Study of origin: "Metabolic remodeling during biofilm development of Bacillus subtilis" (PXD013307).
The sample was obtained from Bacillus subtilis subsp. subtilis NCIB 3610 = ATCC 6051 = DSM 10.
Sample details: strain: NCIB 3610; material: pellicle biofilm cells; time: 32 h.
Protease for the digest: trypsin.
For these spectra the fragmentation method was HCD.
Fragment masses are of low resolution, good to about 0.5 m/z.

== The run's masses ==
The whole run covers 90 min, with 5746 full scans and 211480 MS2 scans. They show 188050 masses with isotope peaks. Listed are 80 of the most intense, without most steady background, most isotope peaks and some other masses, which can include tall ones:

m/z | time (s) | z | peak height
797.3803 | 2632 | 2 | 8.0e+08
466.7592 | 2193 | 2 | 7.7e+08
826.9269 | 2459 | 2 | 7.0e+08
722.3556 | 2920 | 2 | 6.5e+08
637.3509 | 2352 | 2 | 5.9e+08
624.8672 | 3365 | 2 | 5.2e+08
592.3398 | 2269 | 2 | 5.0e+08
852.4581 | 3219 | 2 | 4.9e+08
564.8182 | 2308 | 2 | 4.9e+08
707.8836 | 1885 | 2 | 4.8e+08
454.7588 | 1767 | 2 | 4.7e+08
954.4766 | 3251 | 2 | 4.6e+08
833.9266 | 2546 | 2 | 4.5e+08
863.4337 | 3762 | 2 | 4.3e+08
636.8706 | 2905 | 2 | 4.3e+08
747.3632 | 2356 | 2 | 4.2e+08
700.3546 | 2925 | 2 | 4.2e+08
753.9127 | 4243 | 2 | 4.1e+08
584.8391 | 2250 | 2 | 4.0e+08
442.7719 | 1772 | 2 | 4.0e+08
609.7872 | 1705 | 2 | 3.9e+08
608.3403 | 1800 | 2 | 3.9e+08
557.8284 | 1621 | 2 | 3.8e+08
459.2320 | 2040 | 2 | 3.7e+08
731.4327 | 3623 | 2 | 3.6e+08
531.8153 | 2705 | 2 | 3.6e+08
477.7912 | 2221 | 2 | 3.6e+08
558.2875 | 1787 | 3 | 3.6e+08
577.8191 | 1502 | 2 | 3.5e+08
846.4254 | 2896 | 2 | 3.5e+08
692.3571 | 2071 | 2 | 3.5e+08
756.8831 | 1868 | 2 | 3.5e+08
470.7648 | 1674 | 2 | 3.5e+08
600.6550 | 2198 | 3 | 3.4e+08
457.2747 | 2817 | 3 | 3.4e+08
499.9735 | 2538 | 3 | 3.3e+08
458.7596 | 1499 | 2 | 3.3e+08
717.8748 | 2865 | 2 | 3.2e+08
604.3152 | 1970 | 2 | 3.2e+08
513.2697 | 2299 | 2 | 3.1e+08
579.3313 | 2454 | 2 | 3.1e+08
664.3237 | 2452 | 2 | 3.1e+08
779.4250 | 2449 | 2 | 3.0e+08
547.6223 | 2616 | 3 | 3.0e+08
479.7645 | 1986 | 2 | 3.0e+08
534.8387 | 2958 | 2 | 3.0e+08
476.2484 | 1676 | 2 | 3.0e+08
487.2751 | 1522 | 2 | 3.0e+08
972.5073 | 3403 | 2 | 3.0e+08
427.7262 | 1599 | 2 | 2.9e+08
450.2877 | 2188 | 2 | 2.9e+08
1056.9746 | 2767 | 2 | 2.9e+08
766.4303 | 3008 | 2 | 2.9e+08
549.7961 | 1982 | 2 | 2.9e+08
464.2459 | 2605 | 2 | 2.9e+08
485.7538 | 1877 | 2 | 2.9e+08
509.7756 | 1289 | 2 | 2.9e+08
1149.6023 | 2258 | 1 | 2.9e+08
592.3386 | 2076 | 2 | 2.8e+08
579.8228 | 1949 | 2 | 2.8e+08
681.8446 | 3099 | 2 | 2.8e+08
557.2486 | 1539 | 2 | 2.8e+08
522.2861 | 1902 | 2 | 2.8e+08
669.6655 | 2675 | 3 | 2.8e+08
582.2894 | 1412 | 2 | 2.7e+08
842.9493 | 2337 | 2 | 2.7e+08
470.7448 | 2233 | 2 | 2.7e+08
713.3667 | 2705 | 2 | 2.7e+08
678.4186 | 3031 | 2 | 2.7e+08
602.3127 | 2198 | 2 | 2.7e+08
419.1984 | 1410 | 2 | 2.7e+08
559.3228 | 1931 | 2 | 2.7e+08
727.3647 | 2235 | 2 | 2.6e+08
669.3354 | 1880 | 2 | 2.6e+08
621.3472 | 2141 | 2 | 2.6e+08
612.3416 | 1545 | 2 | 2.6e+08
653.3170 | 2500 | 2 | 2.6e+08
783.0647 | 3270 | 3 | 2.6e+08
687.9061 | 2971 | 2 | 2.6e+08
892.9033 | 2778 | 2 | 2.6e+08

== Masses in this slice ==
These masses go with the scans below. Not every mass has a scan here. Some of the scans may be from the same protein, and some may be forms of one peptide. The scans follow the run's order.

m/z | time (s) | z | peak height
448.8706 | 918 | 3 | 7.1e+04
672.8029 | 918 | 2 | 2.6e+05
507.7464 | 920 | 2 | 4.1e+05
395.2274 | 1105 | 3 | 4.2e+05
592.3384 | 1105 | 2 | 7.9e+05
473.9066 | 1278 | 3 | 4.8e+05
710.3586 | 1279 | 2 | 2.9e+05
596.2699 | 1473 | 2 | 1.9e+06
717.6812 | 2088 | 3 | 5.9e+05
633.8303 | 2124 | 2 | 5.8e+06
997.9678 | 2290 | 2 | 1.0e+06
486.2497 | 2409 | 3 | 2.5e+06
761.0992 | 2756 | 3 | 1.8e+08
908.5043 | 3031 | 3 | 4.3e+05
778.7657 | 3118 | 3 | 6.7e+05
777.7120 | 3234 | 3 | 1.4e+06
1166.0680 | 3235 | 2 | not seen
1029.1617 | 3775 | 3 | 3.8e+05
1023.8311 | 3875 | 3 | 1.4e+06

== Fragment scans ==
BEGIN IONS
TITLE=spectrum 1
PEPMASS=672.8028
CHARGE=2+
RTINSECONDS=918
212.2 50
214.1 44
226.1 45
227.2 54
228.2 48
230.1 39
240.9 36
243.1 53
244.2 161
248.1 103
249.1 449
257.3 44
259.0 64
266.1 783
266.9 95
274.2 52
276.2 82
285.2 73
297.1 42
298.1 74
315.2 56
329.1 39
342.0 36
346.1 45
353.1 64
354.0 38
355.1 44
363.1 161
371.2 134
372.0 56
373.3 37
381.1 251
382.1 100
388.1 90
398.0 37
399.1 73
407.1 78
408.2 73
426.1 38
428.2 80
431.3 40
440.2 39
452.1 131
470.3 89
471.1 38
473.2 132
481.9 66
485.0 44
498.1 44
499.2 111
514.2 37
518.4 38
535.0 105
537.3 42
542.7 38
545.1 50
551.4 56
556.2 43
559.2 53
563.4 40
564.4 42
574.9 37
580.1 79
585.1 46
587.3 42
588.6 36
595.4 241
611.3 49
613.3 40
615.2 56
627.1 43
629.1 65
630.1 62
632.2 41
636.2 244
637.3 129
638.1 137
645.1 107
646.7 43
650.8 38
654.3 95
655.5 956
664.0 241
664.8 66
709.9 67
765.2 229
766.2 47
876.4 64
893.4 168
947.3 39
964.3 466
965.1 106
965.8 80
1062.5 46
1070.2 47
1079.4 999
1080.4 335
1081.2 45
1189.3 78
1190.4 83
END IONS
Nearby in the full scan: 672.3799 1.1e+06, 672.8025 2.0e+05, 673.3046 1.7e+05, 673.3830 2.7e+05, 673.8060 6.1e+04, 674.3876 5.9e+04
Possible peptides:
1. HQDAQETQMTR	0.99
Source protein: Polyketide synthase PksL (pksL, Q05470)
Fragment annotation:
1079.4 → y9
266.1 → b2
964.3 → y8
249.1 → b2-NH3
1080.4 → y9 isotope
381.1 → b3
636.2 → y5
595.4 → y10-H2O++
664.0 → precursor-H2O++
765.2 → y6
893.4 → y7
363.1 → b3-H2O
452.1 → b4
637.3 → y5 isotope
248.1 → b2-H2O
1190.4 → y10-NH3
276.2 → y2
580.1 → b5
407.1 → y3
353.1 → a3
876.4 → y7-NH3
766.2 → y6 isotope
1062.5 → y9-NH3

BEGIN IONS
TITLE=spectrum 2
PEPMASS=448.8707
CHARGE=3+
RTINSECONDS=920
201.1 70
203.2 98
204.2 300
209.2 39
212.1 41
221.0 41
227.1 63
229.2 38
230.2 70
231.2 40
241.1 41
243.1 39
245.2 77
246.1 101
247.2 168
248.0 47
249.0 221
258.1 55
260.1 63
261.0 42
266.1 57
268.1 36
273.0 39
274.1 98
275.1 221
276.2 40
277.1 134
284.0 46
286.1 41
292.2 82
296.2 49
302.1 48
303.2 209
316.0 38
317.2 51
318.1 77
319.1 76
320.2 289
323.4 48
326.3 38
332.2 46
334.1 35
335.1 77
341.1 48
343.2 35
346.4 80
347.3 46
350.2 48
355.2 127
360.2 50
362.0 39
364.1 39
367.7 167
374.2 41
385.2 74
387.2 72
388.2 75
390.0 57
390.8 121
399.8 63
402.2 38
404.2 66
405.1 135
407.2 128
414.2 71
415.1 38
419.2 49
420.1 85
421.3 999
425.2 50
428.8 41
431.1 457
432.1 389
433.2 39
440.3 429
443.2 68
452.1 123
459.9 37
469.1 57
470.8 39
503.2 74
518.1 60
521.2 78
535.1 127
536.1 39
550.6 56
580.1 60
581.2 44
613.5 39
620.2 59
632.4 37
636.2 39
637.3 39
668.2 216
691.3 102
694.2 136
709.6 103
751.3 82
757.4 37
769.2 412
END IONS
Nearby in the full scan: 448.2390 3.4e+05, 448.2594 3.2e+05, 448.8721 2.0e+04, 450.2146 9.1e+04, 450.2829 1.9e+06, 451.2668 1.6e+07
Same neutral mass as scan 1, at another charge and at about the same time. Shared peaks include that scan's b2, b4, b5, y3 and y5.
Possible peptides:
1. HQDAQETQMTR	0.95
Source protein: Polyketide synthase PksL (pksL, Q05470)
Fragment annotation:
204.2 → y3++
249.0 → b2-NH3
407.2 → y3
535.1 → y4 or b9++
355.2 → b6++
452.1 → b4
691.3 → b6-H2O
580.1 → b5
266.1 → b2
636.2 → y5

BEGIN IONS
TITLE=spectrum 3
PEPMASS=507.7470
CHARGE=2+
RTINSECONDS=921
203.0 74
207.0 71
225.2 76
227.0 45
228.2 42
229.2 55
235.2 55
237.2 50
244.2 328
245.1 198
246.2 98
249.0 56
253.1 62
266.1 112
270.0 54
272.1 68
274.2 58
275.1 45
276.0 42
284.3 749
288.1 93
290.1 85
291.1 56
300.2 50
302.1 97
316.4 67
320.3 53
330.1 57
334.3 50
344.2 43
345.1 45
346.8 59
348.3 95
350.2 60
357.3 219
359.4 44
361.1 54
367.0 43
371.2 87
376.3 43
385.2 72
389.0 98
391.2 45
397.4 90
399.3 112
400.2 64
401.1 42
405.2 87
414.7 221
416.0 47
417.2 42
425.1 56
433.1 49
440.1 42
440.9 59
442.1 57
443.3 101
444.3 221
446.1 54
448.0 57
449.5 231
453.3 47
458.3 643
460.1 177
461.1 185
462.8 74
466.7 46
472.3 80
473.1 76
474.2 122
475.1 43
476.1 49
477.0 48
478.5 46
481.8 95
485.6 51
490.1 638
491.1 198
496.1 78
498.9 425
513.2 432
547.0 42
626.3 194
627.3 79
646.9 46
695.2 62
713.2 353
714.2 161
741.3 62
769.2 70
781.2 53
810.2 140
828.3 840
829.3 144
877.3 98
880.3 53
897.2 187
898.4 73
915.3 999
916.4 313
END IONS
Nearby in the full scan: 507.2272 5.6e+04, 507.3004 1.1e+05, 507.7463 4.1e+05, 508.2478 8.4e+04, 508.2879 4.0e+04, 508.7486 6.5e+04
Possible peptides:
1. VSDSINDHK	0.99
Source protein: Polyketide synthase PksL (pksL, Q05470)
Fragment annotation:
915.3 → y8
828.3 → y7
284.3 → y2
458.3 → y8++
513.2 → y4
498.9 → precursor-H2O++
713.2 → y6
916.4 → y8 isotope
414.7 → y7++
357.3 → y6++
626.3 → y5
714.2 → y6 isotope
829.3 → y7 isotope
474.2 → a5
266.1 → y2-H2O
399.3 → y3
389.0 → b4
302.1 → b3
371.2 → b4-H2O
627.3 → y5 isotope
496.1 → y4-NH3

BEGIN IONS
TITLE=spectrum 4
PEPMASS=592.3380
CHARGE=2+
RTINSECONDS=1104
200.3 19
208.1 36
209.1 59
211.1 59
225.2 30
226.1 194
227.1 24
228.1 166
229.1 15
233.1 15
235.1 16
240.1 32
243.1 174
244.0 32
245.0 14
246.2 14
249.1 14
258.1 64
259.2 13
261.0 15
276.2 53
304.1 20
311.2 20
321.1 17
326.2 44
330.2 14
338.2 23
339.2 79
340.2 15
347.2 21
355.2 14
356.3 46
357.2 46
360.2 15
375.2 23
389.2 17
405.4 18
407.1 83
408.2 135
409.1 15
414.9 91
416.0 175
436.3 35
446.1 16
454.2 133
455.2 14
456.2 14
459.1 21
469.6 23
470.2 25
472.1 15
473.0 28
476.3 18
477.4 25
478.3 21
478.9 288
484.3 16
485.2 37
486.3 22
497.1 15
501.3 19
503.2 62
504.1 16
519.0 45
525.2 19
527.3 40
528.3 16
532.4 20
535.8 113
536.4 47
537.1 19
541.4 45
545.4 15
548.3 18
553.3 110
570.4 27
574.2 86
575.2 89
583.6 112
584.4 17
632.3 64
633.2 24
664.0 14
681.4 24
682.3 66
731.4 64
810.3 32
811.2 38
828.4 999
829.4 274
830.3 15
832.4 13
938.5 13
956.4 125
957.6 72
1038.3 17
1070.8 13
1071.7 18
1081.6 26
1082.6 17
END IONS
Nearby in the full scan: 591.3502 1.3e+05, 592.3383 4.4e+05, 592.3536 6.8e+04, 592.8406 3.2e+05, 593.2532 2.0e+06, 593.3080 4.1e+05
Possible peptides:
1. INKPVEQVEK	0.99
Source protein: Polyketide synthase PksL (pksL, Q05470)
Fragment annotation:
828.4 → y7
478.9 → y8++
829.4 → y7 isotope
228.1 → b2
956.4 → y8
535.8 → y9++
414.9 → y7++
339.2 → b3-NH3
957.6 → y8 isotope
731.4 → y6
258.1 → y2-H2O
632.3 → y5
503.2 → y4
211.1 → b2-NH3
276.2 → y2
485.2 → y4-H2O
436.3 → b4-NH3
810.3 → y7-H2O
633.2 → y5 isotope
681.4 → b6
338.2 → b3-H2O
375.2 → y3
504.1 → y4 isotope

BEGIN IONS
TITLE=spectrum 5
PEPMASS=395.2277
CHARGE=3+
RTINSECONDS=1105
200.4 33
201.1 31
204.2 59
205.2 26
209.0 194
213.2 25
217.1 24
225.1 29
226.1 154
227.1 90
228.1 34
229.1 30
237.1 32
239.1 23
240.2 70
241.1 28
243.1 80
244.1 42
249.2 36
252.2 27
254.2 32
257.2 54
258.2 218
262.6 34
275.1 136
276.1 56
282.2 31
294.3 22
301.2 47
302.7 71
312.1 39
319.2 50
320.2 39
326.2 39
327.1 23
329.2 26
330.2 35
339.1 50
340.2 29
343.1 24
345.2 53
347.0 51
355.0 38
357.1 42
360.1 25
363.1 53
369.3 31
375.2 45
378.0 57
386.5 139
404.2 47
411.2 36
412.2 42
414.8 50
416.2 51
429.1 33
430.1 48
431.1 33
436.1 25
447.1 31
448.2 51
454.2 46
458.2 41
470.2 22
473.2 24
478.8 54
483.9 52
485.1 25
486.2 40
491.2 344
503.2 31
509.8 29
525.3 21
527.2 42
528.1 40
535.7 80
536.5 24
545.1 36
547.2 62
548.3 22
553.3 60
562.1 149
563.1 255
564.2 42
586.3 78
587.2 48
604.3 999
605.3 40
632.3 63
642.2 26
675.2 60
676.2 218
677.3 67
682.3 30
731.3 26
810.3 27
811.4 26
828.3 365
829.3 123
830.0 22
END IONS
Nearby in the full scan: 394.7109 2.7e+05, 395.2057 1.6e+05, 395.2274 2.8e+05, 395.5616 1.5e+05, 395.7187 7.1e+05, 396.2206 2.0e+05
Same neutral mass as scan 4, at another charge and at about the same time. Shared peaks include scan 4's y3, y5, y7 and y9++.
Possible peptides:
1. INKPVEQVEK	0.99
Source protein: Polyketide synthase PksL (pksL, Q05470)
Fragment annotation:
828.3 → y7
258.2 → y2-H2O
829.3 → y7 isotope
535.7 → y9++
632.3 → y5
375.2 → y3

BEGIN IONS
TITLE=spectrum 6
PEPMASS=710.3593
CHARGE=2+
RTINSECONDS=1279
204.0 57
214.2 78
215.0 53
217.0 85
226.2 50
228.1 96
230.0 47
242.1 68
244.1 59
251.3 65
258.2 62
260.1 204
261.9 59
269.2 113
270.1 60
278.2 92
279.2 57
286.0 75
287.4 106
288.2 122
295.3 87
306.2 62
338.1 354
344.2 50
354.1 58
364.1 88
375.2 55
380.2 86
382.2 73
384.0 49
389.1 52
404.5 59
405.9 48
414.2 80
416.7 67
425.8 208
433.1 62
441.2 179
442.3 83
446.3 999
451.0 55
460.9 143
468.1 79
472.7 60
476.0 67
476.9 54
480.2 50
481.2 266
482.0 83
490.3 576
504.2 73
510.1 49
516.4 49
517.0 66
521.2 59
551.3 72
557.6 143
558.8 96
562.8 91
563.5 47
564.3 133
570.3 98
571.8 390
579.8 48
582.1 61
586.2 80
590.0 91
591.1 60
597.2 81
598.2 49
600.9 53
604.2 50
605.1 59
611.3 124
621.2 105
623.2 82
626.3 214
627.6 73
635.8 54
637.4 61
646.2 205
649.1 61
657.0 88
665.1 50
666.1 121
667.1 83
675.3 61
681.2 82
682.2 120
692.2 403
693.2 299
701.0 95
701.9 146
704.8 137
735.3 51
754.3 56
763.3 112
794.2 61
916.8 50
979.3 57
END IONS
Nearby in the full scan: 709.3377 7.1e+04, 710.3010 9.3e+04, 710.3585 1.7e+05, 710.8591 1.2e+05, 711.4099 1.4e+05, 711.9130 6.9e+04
Possible peptides:
1. RQELVHSEYMK	0.99
Source protein: Polyketide synthase PksL (pksL, Q05470)
Fragment annotation:
490.3 → b8++
571.8 → b9++
626.3 → b5
260.1 → y2-H2O
441.2 → y3
763.3 → b6
570.3 → y4
278.2 → y2
657.0 → y5
414.2 → b3
794.2 → y6
979.3 → b8
510.1 → b4-NH3

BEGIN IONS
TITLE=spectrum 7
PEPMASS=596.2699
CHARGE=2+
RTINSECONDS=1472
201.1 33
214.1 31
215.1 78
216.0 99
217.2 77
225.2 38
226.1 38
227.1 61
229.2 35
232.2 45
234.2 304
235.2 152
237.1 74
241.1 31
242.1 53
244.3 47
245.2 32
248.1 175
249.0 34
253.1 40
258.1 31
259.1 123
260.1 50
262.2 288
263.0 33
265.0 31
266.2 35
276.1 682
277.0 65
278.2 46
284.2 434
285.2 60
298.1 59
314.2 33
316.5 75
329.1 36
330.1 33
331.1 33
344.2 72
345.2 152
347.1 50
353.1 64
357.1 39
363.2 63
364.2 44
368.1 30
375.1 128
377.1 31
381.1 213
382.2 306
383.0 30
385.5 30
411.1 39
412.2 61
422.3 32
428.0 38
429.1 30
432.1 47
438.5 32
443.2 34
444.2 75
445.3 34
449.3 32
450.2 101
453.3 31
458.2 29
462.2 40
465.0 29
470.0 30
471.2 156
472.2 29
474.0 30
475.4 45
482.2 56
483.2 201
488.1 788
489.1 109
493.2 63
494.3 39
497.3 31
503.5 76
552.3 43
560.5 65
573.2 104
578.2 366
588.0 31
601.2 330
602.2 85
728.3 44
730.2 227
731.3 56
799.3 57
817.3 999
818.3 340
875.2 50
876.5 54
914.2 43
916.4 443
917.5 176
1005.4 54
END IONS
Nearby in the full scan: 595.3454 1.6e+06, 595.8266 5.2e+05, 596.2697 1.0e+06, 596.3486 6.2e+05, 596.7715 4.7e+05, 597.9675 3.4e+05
Possible peptides:
1. DC(cam)VSEIPESR	0.99
Source protein: Polyketide synthase PksL (pksL, Q05470)
Fragment annotation:
817.3 → y7
488.1 → y4
276.1 → b2
916.4 → y8
818.3 → y7 isotope
601.2 → y5
262.2 → y2
730.2 → y6
917.5 → y8 isotope
248.1 → a2
471.2 → y4-NH3
375.1 → b3
489.1 → y4 isotope
573.2 → b5-H2O
602.2 → y5 isotope
799.3 → y7-H2O
731.3 → y6 isotope
347.1 → a3
462.2 → b4
357.1 → b3-H2O
472.2 → y4-NH3 isotope

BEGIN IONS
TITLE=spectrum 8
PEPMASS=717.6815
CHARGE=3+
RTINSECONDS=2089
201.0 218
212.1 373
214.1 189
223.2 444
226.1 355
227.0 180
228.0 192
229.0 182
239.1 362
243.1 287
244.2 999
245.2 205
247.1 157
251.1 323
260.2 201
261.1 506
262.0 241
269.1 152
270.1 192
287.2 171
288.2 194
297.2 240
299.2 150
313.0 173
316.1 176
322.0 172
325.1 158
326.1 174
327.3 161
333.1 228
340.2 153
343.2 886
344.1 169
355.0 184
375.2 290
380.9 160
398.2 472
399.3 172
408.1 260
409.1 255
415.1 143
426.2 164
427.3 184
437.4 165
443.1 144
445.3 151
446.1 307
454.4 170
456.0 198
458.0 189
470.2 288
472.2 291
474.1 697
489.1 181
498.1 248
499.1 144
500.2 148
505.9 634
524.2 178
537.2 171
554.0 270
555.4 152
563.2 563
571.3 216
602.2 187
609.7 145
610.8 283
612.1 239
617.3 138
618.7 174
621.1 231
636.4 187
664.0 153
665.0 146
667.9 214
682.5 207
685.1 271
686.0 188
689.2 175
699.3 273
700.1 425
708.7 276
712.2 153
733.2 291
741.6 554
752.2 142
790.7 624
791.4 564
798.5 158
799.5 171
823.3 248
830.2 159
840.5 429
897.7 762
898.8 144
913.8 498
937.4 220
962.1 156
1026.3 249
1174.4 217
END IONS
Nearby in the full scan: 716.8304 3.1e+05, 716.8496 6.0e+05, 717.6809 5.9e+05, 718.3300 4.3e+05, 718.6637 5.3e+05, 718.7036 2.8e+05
Possible peptides:
1. ASAQNVVQLDDVYEQC(cam)RR	0.99
Source protein: Polyketide synthase PksL (pksL, Q05470)
Fragment annotation:
897.7 → y14++
505.9 → y7++
790.7 → y12++
563.2 → y8++
741.6 → y11++
840.5 → y13++
212.1 → b3-H2O
472.2 → b5
621.1 → b12++ or y9++
571.3 → b6 or b11++
798.5 → b8
340.2 → b4-H2O

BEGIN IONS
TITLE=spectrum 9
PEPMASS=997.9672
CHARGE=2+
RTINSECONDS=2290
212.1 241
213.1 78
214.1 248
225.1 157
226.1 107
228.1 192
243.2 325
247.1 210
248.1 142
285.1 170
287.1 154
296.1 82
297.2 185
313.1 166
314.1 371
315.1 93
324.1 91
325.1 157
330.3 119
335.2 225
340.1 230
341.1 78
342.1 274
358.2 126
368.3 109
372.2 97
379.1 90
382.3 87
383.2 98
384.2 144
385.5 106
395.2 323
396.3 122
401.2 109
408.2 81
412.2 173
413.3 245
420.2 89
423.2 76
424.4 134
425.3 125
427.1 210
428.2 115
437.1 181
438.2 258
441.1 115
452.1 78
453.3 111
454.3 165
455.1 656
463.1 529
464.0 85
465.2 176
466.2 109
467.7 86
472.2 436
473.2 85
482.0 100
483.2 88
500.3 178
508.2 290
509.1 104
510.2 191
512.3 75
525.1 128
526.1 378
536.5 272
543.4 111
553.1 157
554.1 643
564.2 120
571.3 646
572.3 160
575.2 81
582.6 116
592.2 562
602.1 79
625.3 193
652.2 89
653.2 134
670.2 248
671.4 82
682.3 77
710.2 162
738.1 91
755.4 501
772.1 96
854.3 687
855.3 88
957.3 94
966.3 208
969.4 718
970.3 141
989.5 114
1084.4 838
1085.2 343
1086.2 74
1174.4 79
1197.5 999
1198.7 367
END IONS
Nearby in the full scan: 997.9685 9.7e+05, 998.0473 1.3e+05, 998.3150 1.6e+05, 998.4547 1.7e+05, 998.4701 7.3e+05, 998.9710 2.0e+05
Possible peptides:
1. ASAQNVVQLDDVYEQC(cam)R	0.99
Source protein: Polyketide synthase PksL (pksL, Q05470)
Fragment annotation:
1197.5 → y9
1084.4 → y8
969.4 → y7
854.3 → y6
455.1 → b5-NH3
571.3 → b6
554.1 → b6-NH3
592.2 → y4
463.1 → y3
755.4 → y5
472.2 → b5
1198.7 → y9 isotope
1085.2 → y8 isotope
670.2 → b7
212.1 → b3-H2O
340.1 → b4-H2O
335.2 → y2
572.3 → b6 isotope
970.3 → y7 isotope
358.2 → b4
855.3 → y6 isotope
473.2 → b5 isotope
464.0 → y3 isotope
575.2 → y4-NH3

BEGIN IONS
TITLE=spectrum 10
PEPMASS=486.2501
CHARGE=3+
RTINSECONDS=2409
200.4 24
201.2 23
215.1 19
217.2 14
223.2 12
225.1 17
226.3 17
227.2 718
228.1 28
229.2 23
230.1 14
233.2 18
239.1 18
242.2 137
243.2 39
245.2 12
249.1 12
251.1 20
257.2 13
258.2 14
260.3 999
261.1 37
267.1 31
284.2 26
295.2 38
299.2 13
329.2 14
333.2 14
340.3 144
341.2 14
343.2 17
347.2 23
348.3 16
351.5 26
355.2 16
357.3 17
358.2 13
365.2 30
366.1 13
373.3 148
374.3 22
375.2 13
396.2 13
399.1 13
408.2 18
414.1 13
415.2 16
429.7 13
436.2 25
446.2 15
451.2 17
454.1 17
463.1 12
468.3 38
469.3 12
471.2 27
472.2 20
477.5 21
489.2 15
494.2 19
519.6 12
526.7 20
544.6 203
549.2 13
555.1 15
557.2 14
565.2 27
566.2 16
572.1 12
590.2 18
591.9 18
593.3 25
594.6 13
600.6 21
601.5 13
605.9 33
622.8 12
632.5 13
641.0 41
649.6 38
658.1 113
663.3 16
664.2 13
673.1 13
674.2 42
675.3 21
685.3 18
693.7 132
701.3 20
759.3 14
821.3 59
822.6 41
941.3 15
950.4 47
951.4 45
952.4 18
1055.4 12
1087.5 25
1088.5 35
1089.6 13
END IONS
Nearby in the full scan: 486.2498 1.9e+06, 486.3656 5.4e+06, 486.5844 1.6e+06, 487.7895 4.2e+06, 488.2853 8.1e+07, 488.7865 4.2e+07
Possible peptides:
1. AANIHEFWNNLK	0.99
Source protein: Polyketide synthase PksL (pksL, Q05470)
Fragment annotation:
260.3 → y2
544.6 → y8++
242.2 → y2-H2O
693.7 → y11++
658.1 → y10++
821.3 → y6
950.4 → y7
674.2 → y5
471.2 → y4-NH3
1087.5 → y8
675.3 → y5 isotope

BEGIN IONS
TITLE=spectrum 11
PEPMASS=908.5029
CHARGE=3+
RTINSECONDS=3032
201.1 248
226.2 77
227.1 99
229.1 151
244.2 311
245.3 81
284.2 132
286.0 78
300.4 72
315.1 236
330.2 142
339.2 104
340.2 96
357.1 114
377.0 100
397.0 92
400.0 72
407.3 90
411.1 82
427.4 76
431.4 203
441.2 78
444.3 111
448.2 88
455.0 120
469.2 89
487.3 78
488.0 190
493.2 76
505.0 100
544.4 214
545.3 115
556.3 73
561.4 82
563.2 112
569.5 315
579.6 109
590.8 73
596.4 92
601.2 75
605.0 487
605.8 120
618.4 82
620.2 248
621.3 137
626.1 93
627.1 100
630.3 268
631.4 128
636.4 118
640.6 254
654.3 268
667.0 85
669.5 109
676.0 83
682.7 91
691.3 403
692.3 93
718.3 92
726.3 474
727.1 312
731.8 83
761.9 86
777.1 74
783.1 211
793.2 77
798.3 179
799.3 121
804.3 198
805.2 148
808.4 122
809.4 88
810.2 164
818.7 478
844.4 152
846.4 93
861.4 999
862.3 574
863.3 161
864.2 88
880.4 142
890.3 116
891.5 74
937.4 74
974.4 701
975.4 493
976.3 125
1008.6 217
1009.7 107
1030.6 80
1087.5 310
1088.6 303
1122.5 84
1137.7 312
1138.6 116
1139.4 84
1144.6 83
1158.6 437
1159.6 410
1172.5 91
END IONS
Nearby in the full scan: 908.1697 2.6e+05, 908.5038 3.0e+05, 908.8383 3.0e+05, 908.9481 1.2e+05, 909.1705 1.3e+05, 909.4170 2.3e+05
Possible peptides:
1. TVEGSRPAPIEAAGDIAIIGLAGRYPK isolated at M+1	0.99
Source protein: Polyketide synthase PksL (pksL, Q05470)
Fragment annotation:
861.4 → y8
974.4 → y9
862.3 → y8 isotope
975.4 → y9 isotope
605.0 → b12++
818.7 → b17++
726.3 → b15++
1158.6 → y11
691.3 → y6
569.5 → b11++
1137.7 → b11
244.2 → y2
1087.5 → y10
630.3 → b6
640.6 → b13++
201.1 → b2
620.2 → y5
1008.6 → b10
783.1 → b16++
431.4 → y8++
804.3 → y7
488.0 → y9++
798.3 → b8
844.4 → y8-NH3
330.2 → b3
631.4 → b6 isotope
1138.6 → b11 isotope
563.2 → y4
1009.7 → b10 isotope
505.0 → b10++
227.1 → y2-NH3
692.3 → y6 isotope
407.3 → y3
448.2 → b9++
226.2 → y2-H2O
400.0 → b8++

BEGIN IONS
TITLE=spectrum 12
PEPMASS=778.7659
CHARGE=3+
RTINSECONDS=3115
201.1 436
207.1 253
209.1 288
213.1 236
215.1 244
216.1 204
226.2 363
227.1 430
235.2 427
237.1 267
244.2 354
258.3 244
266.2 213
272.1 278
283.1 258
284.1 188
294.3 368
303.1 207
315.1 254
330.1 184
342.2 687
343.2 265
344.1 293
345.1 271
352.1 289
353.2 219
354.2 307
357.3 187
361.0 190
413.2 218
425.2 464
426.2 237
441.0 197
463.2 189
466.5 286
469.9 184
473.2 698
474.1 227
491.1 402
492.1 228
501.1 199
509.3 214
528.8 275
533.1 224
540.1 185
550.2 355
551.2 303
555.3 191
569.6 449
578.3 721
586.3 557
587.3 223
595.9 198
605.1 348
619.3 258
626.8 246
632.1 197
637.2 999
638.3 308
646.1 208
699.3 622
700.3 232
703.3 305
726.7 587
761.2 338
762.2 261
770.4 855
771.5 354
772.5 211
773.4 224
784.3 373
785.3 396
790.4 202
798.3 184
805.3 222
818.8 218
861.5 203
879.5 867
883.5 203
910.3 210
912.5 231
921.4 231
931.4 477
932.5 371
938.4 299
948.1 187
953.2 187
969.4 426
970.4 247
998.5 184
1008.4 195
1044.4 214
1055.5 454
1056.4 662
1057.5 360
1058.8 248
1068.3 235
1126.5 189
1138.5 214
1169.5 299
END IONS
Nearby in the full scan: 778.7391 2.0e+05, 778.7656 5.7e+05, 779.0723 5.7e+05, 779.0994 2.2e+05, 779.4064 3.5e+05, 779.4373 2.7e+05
Possible peptides:
1. TVEGSRPAPIEAAGDIAIIGLAGR	0.99
Source protein: Polyketide synthase PksL (pksL, Q05470)
Fragment annotation:
770.4 → y8
473.2 → y5
699.3 → y7
726.7 → b15++
586.3 → y6
931.4 → b19++ or y19++
1055.5 → y11
201.1 → b2
771.5 → y8 isotope
605.1 → b12++
237.1 → y5++
215.1 → y2-NH3
700.3 → y7 isotope
587.3 → y6 isotope
818.8 → b17++
303.1 → y3
883.5 → y9
595.9 → b12-H2O++
1008.4 → b10
798.3 → b8
998.5 → y10
330.1 → b3

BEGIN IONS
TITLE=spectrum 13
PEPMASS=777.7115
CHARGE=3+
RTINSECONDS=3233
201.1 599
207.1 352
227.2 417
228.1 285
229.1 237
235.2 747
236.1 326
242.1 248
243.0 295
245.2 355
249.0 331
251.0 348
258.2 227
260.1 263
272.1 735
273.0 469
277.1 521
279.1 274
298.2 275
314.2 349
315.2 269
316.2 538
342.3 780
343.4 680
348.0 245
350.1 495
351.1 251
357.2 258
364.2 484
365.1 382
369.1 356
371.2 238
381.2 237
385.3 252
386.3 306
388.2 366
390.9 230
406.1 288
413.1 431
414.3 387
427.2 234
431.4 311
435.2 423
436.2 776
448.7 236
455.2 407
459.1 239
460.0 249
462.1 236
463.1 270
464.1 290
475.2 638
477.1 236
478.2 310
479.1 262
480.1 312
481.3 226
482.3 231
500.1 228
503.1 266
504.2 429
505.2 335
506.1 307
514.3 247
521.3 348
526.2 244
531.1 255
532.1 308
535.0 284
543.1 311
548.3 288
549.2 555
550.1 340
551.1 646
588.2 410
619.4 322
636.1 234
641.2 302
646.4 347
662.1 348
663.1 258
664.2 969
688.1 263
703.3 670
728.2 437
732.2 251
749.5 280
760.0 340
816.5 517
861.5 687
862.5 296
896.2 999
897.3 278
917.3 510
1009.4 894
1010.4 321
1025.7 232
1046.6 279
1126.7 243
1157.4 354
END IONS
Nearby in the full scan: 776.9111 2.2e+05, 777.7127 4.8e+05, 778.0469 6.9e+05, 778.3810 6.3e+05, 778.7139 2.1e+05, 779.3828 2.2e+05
Possible peptides:
1. ADMHADSPAIFEETLDLSQIK	0.99
Source protein: Polyketide synthase PksL (pksL, Q05470)
Fragment annotation:
896.2 → b9
1009.4 → b10
703.3 → y6
475.2 → y4
816.5 → y7
917.3 → y8
728.2 → b7
413.1 → b8++
588.2 → y5 or y10++
455.2 → b4
388.2 → y3
662.1 → y11++
1010.4 → b10 isotope
641.2 → b6
1046.6 → y9
897.3 → b9 isotope
260.1 → y2
242.1 → y2-H2O
526.2 → b5
371.2 → y3-NH3
448.7 → b9++

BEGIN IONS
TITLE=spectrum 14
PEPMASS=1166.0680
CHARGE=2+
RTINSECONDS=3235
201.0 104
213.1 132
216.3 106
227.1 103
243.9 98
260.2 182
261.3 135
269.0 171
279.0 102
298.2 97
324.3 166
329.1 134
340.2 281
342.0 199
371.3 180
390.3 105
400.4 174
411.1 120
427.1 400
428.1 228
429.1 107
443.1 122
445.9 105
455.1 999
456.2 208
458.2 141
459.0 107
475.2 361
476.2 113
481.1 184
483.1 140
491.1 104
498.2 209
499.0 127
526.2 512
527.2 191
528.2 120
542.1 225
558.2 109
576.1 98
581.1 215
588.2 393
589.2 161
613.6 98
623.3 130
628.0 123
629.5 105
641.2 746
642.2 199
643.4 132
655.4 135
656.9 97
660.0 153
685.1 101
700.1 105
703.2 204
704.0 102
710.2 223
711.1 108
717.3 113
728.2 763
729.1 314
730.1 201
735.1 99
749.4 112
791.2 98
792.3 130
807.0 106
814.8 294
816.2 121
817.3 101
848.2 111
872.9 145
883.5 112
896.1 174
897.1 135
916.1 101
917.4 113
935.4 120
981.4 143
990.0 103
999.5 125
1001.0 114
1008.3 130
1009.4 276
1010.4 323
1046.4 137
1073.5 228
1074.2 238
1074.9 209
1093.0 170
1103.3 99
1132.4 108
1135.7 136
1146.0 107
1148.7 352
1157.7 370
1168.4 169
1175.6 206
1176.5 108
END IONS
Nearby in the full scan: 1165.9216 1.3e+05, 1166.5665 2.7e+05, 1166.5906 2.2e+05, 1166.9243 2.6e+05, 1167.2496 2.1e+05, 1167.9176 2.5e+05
Same neutral mass as scan 13, in a different charge state and at about the same time. Shared peaks include scan 13's b6, b7, b10, y2, y4, y6, y8 and y9.
Possible peptides:
1. ADMHADSPAIFEETLDLSQIK	0.99
Source protein: Polyketide synthase PksL (pksL, Q05470)
Fragment annotation:
455.1 → b4
728.2 → b7
641.2 → b6
526.2 → b5
427.1 → a4
588.2 → y5 or y10++
475.2 → y4
729.1 → b7 isotope
1009.4 → b10
710.2 → b7-H2O
498.2 → a5
456.2 → b4 isotope
1175.6 → y10
703.2 → y6
642.2 → b6 isotope
527.2 → b5 isotope
260.2 → y2
458.2 → y4-NH3
1046.4 → y9
476.2 → y4 isotope
917.4 → y8
711.1 → b7-H2O isotope
1176.5 → y10 isotope

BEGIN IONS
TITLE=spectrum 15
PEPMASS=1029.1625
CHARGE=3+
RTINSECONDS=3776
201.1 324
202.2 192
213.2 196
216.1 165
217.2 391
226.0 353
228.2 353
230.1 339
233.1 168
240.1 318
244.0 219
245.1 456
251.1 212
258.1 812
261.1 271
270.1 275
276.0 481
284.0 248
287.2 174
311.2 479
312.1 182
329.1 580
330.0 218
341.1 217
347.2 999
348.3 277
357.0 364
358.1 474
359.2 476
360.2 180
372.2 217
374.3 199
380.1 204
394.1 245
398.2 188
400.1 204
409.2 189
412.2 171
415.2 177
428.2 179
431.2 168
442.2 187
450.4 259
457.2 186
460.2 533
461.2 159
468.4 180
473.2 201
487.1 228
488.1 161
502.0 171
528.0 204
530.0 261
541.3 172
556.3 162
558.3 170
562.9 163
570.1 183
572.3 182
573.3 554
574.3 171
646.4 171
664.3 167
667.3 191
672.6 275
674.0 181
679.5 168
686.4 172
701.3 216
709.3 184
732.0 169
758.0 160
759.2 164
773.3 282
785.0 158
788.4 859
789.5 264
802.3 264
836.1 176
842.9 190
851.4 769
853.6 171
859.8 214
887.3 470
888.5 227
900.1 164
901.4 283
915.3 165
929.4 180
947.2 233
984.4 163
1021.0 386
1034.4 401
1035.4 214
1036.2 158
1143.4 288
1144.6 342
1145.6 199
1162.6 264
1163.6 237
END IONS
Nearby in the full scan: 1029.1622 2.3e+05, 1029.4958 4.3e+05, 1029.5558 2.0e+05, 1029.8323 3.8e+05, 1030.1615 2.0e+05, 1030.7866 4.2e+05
Possible peptides:
1. DKPADM(ox)VSSPVNSYSEAEQFVSQLIAEK	0.99
Source protein: Polyketide synthase PksL (pksL, Q05470)
Fragment annotation:
347.2 → y3
788.4 → y7
573.3 → y5
460.2 → y4
276.0 → y2
887.3 → y8
1034.4 → y9
226.0 → b2-H2O
1143.4 → b11
773.3 → b7
789.5 → y7 isotope
1162.6 → y10
394.1 → b4-H2O
1163.6 → y10 isotope
244.0 → b2
341.1 → b3
701.3 → y6
1035.4 → y9 isotope
442.2 → y4-H2O
572.3 → b11++
287.2 → y5++
574.3 → y5 isotope
412.2 → b4
646.4 → y11++
216.1 → a2
915.3 → y16++
461.2 → y4 isotope

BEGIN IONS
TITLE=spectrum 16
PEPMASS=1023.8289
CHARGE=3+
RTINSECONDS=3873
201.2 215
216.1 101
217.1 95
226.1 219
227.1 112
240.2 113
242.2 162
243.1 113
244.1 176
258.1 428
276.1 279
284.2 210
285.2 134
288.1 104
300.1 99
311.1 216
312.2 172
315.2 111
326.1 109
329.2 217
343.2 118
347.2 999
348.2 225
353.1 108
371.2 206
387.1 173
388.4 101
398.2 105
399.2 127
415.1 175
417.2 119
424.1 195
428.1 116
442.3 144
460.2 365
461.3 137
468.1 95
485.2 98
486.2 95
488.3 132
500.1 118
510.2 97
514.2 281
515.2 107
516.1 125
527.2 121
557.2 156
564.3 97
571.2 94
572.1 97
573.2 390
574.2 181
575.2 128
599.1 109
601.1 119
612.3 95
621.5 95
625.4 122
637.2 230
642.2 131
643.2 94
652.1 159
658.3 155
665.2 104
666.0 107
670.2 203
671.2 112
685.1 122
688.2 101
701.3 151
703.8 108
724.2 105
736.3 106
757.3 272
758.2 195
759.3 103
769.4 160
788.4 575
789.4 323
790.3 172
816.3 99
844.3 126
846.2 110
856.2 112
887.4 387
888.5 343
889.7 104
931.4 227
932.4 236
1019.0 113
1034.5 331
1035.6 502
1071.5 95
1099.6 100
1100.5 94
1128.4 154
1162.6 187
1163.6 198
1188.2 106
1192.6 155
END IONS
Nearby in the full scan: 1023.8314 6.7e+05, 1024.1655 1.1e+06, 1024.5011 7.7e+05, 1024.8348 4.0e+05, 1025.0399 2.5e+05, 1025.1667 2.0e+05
Against scan 15, this peptide measures about 16.00 Da lighter. Recurring here: that scan's y3, y4, y5, y6, y7, y8, y9 and y10. Moved by the same mass, divided by the ion's charge: scan 15's b7 to 757.3, b11++ to 564.3.
Possible peptides:
1. DKPADMVSSPVNSYSEAEQFVSQLIAEK	0.99
Source protein: Polyketide synthase PksL (pksL, Q05470)
Fragment annotation:
347.2 → y3
788.4 → y7
573.2 → y5
887.4 → y8
460.2 → y4
1034.5 → y9
789.4 → y7 isotope
276.1 → y2
757.3 → b7
931.4 → b9
1162.6 → y10
574.2 → y5 isotope
244.1 → b2
701.3 → y6
461.3 → y4 isotope
844.3 → b8
527.2 → b5
564.3 → b11++
510.2 → b5-NH3

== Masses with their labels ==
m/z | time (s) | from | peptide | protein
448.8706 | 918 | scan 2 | HQDAQETQMTR | pksL
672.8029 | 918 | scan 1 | HQDAQETQMTR | pksL
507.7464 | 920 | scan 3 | VSDSINDHK | pksL
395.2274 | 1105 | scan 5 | INKPVEQVEK | pksL
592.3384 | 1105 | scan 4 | INKPVEQVEK | pksL
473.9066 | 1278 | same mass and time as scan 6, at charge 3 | RQELVHSEYMK | pksL
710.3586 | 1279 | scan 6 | RQELVHSEYMK | pksL
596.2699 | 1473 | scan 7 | DC(cam)VSEIPESR | pksL
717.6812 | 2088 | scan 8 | ASAQNVVQLDDVYEQC(cam)RR | pksL
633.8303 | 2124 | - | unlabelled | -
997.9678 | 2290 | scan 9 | ASAQNVVQLDDVYEQC(cam)R | pksL
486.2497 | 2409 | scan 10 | AANIHEFWNNLK | pksL
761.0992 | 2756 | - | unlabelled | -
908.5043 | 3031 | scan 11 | TVEGSRPAPIEAAGDIAIIGLAGRYPK isolated at M+1 | pksL
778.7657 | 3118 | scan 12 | TVEGSRPAPIEAAGDIAIIGLAGR | pksL
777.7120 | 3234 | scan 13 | ADMHADSPAIFEETLDLSQIK | pksL
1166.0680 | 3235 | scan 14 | ADMHADSPAIFEETLDLSQIK | pksL
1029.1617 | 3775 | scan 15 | DKPADM(ox)VSSPVNSYSEAEQFVSQLIAEK | pksL
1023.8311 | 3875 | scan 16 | DKPADMVSSPVNSYSEAEQFVSQLIAEK | pksL

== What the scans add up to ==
- Scans 1, 2, 3, 4, 5, 6, 7, 8, 9, 10, 11, 12, 13, 14, 15 and 16: 12 peptides of Polyketide synthase PksL (pksL, Q05470). These scans cover residues 114-162, 289-299, 306-343, 412-459 and 463-472 of its 4538 residues.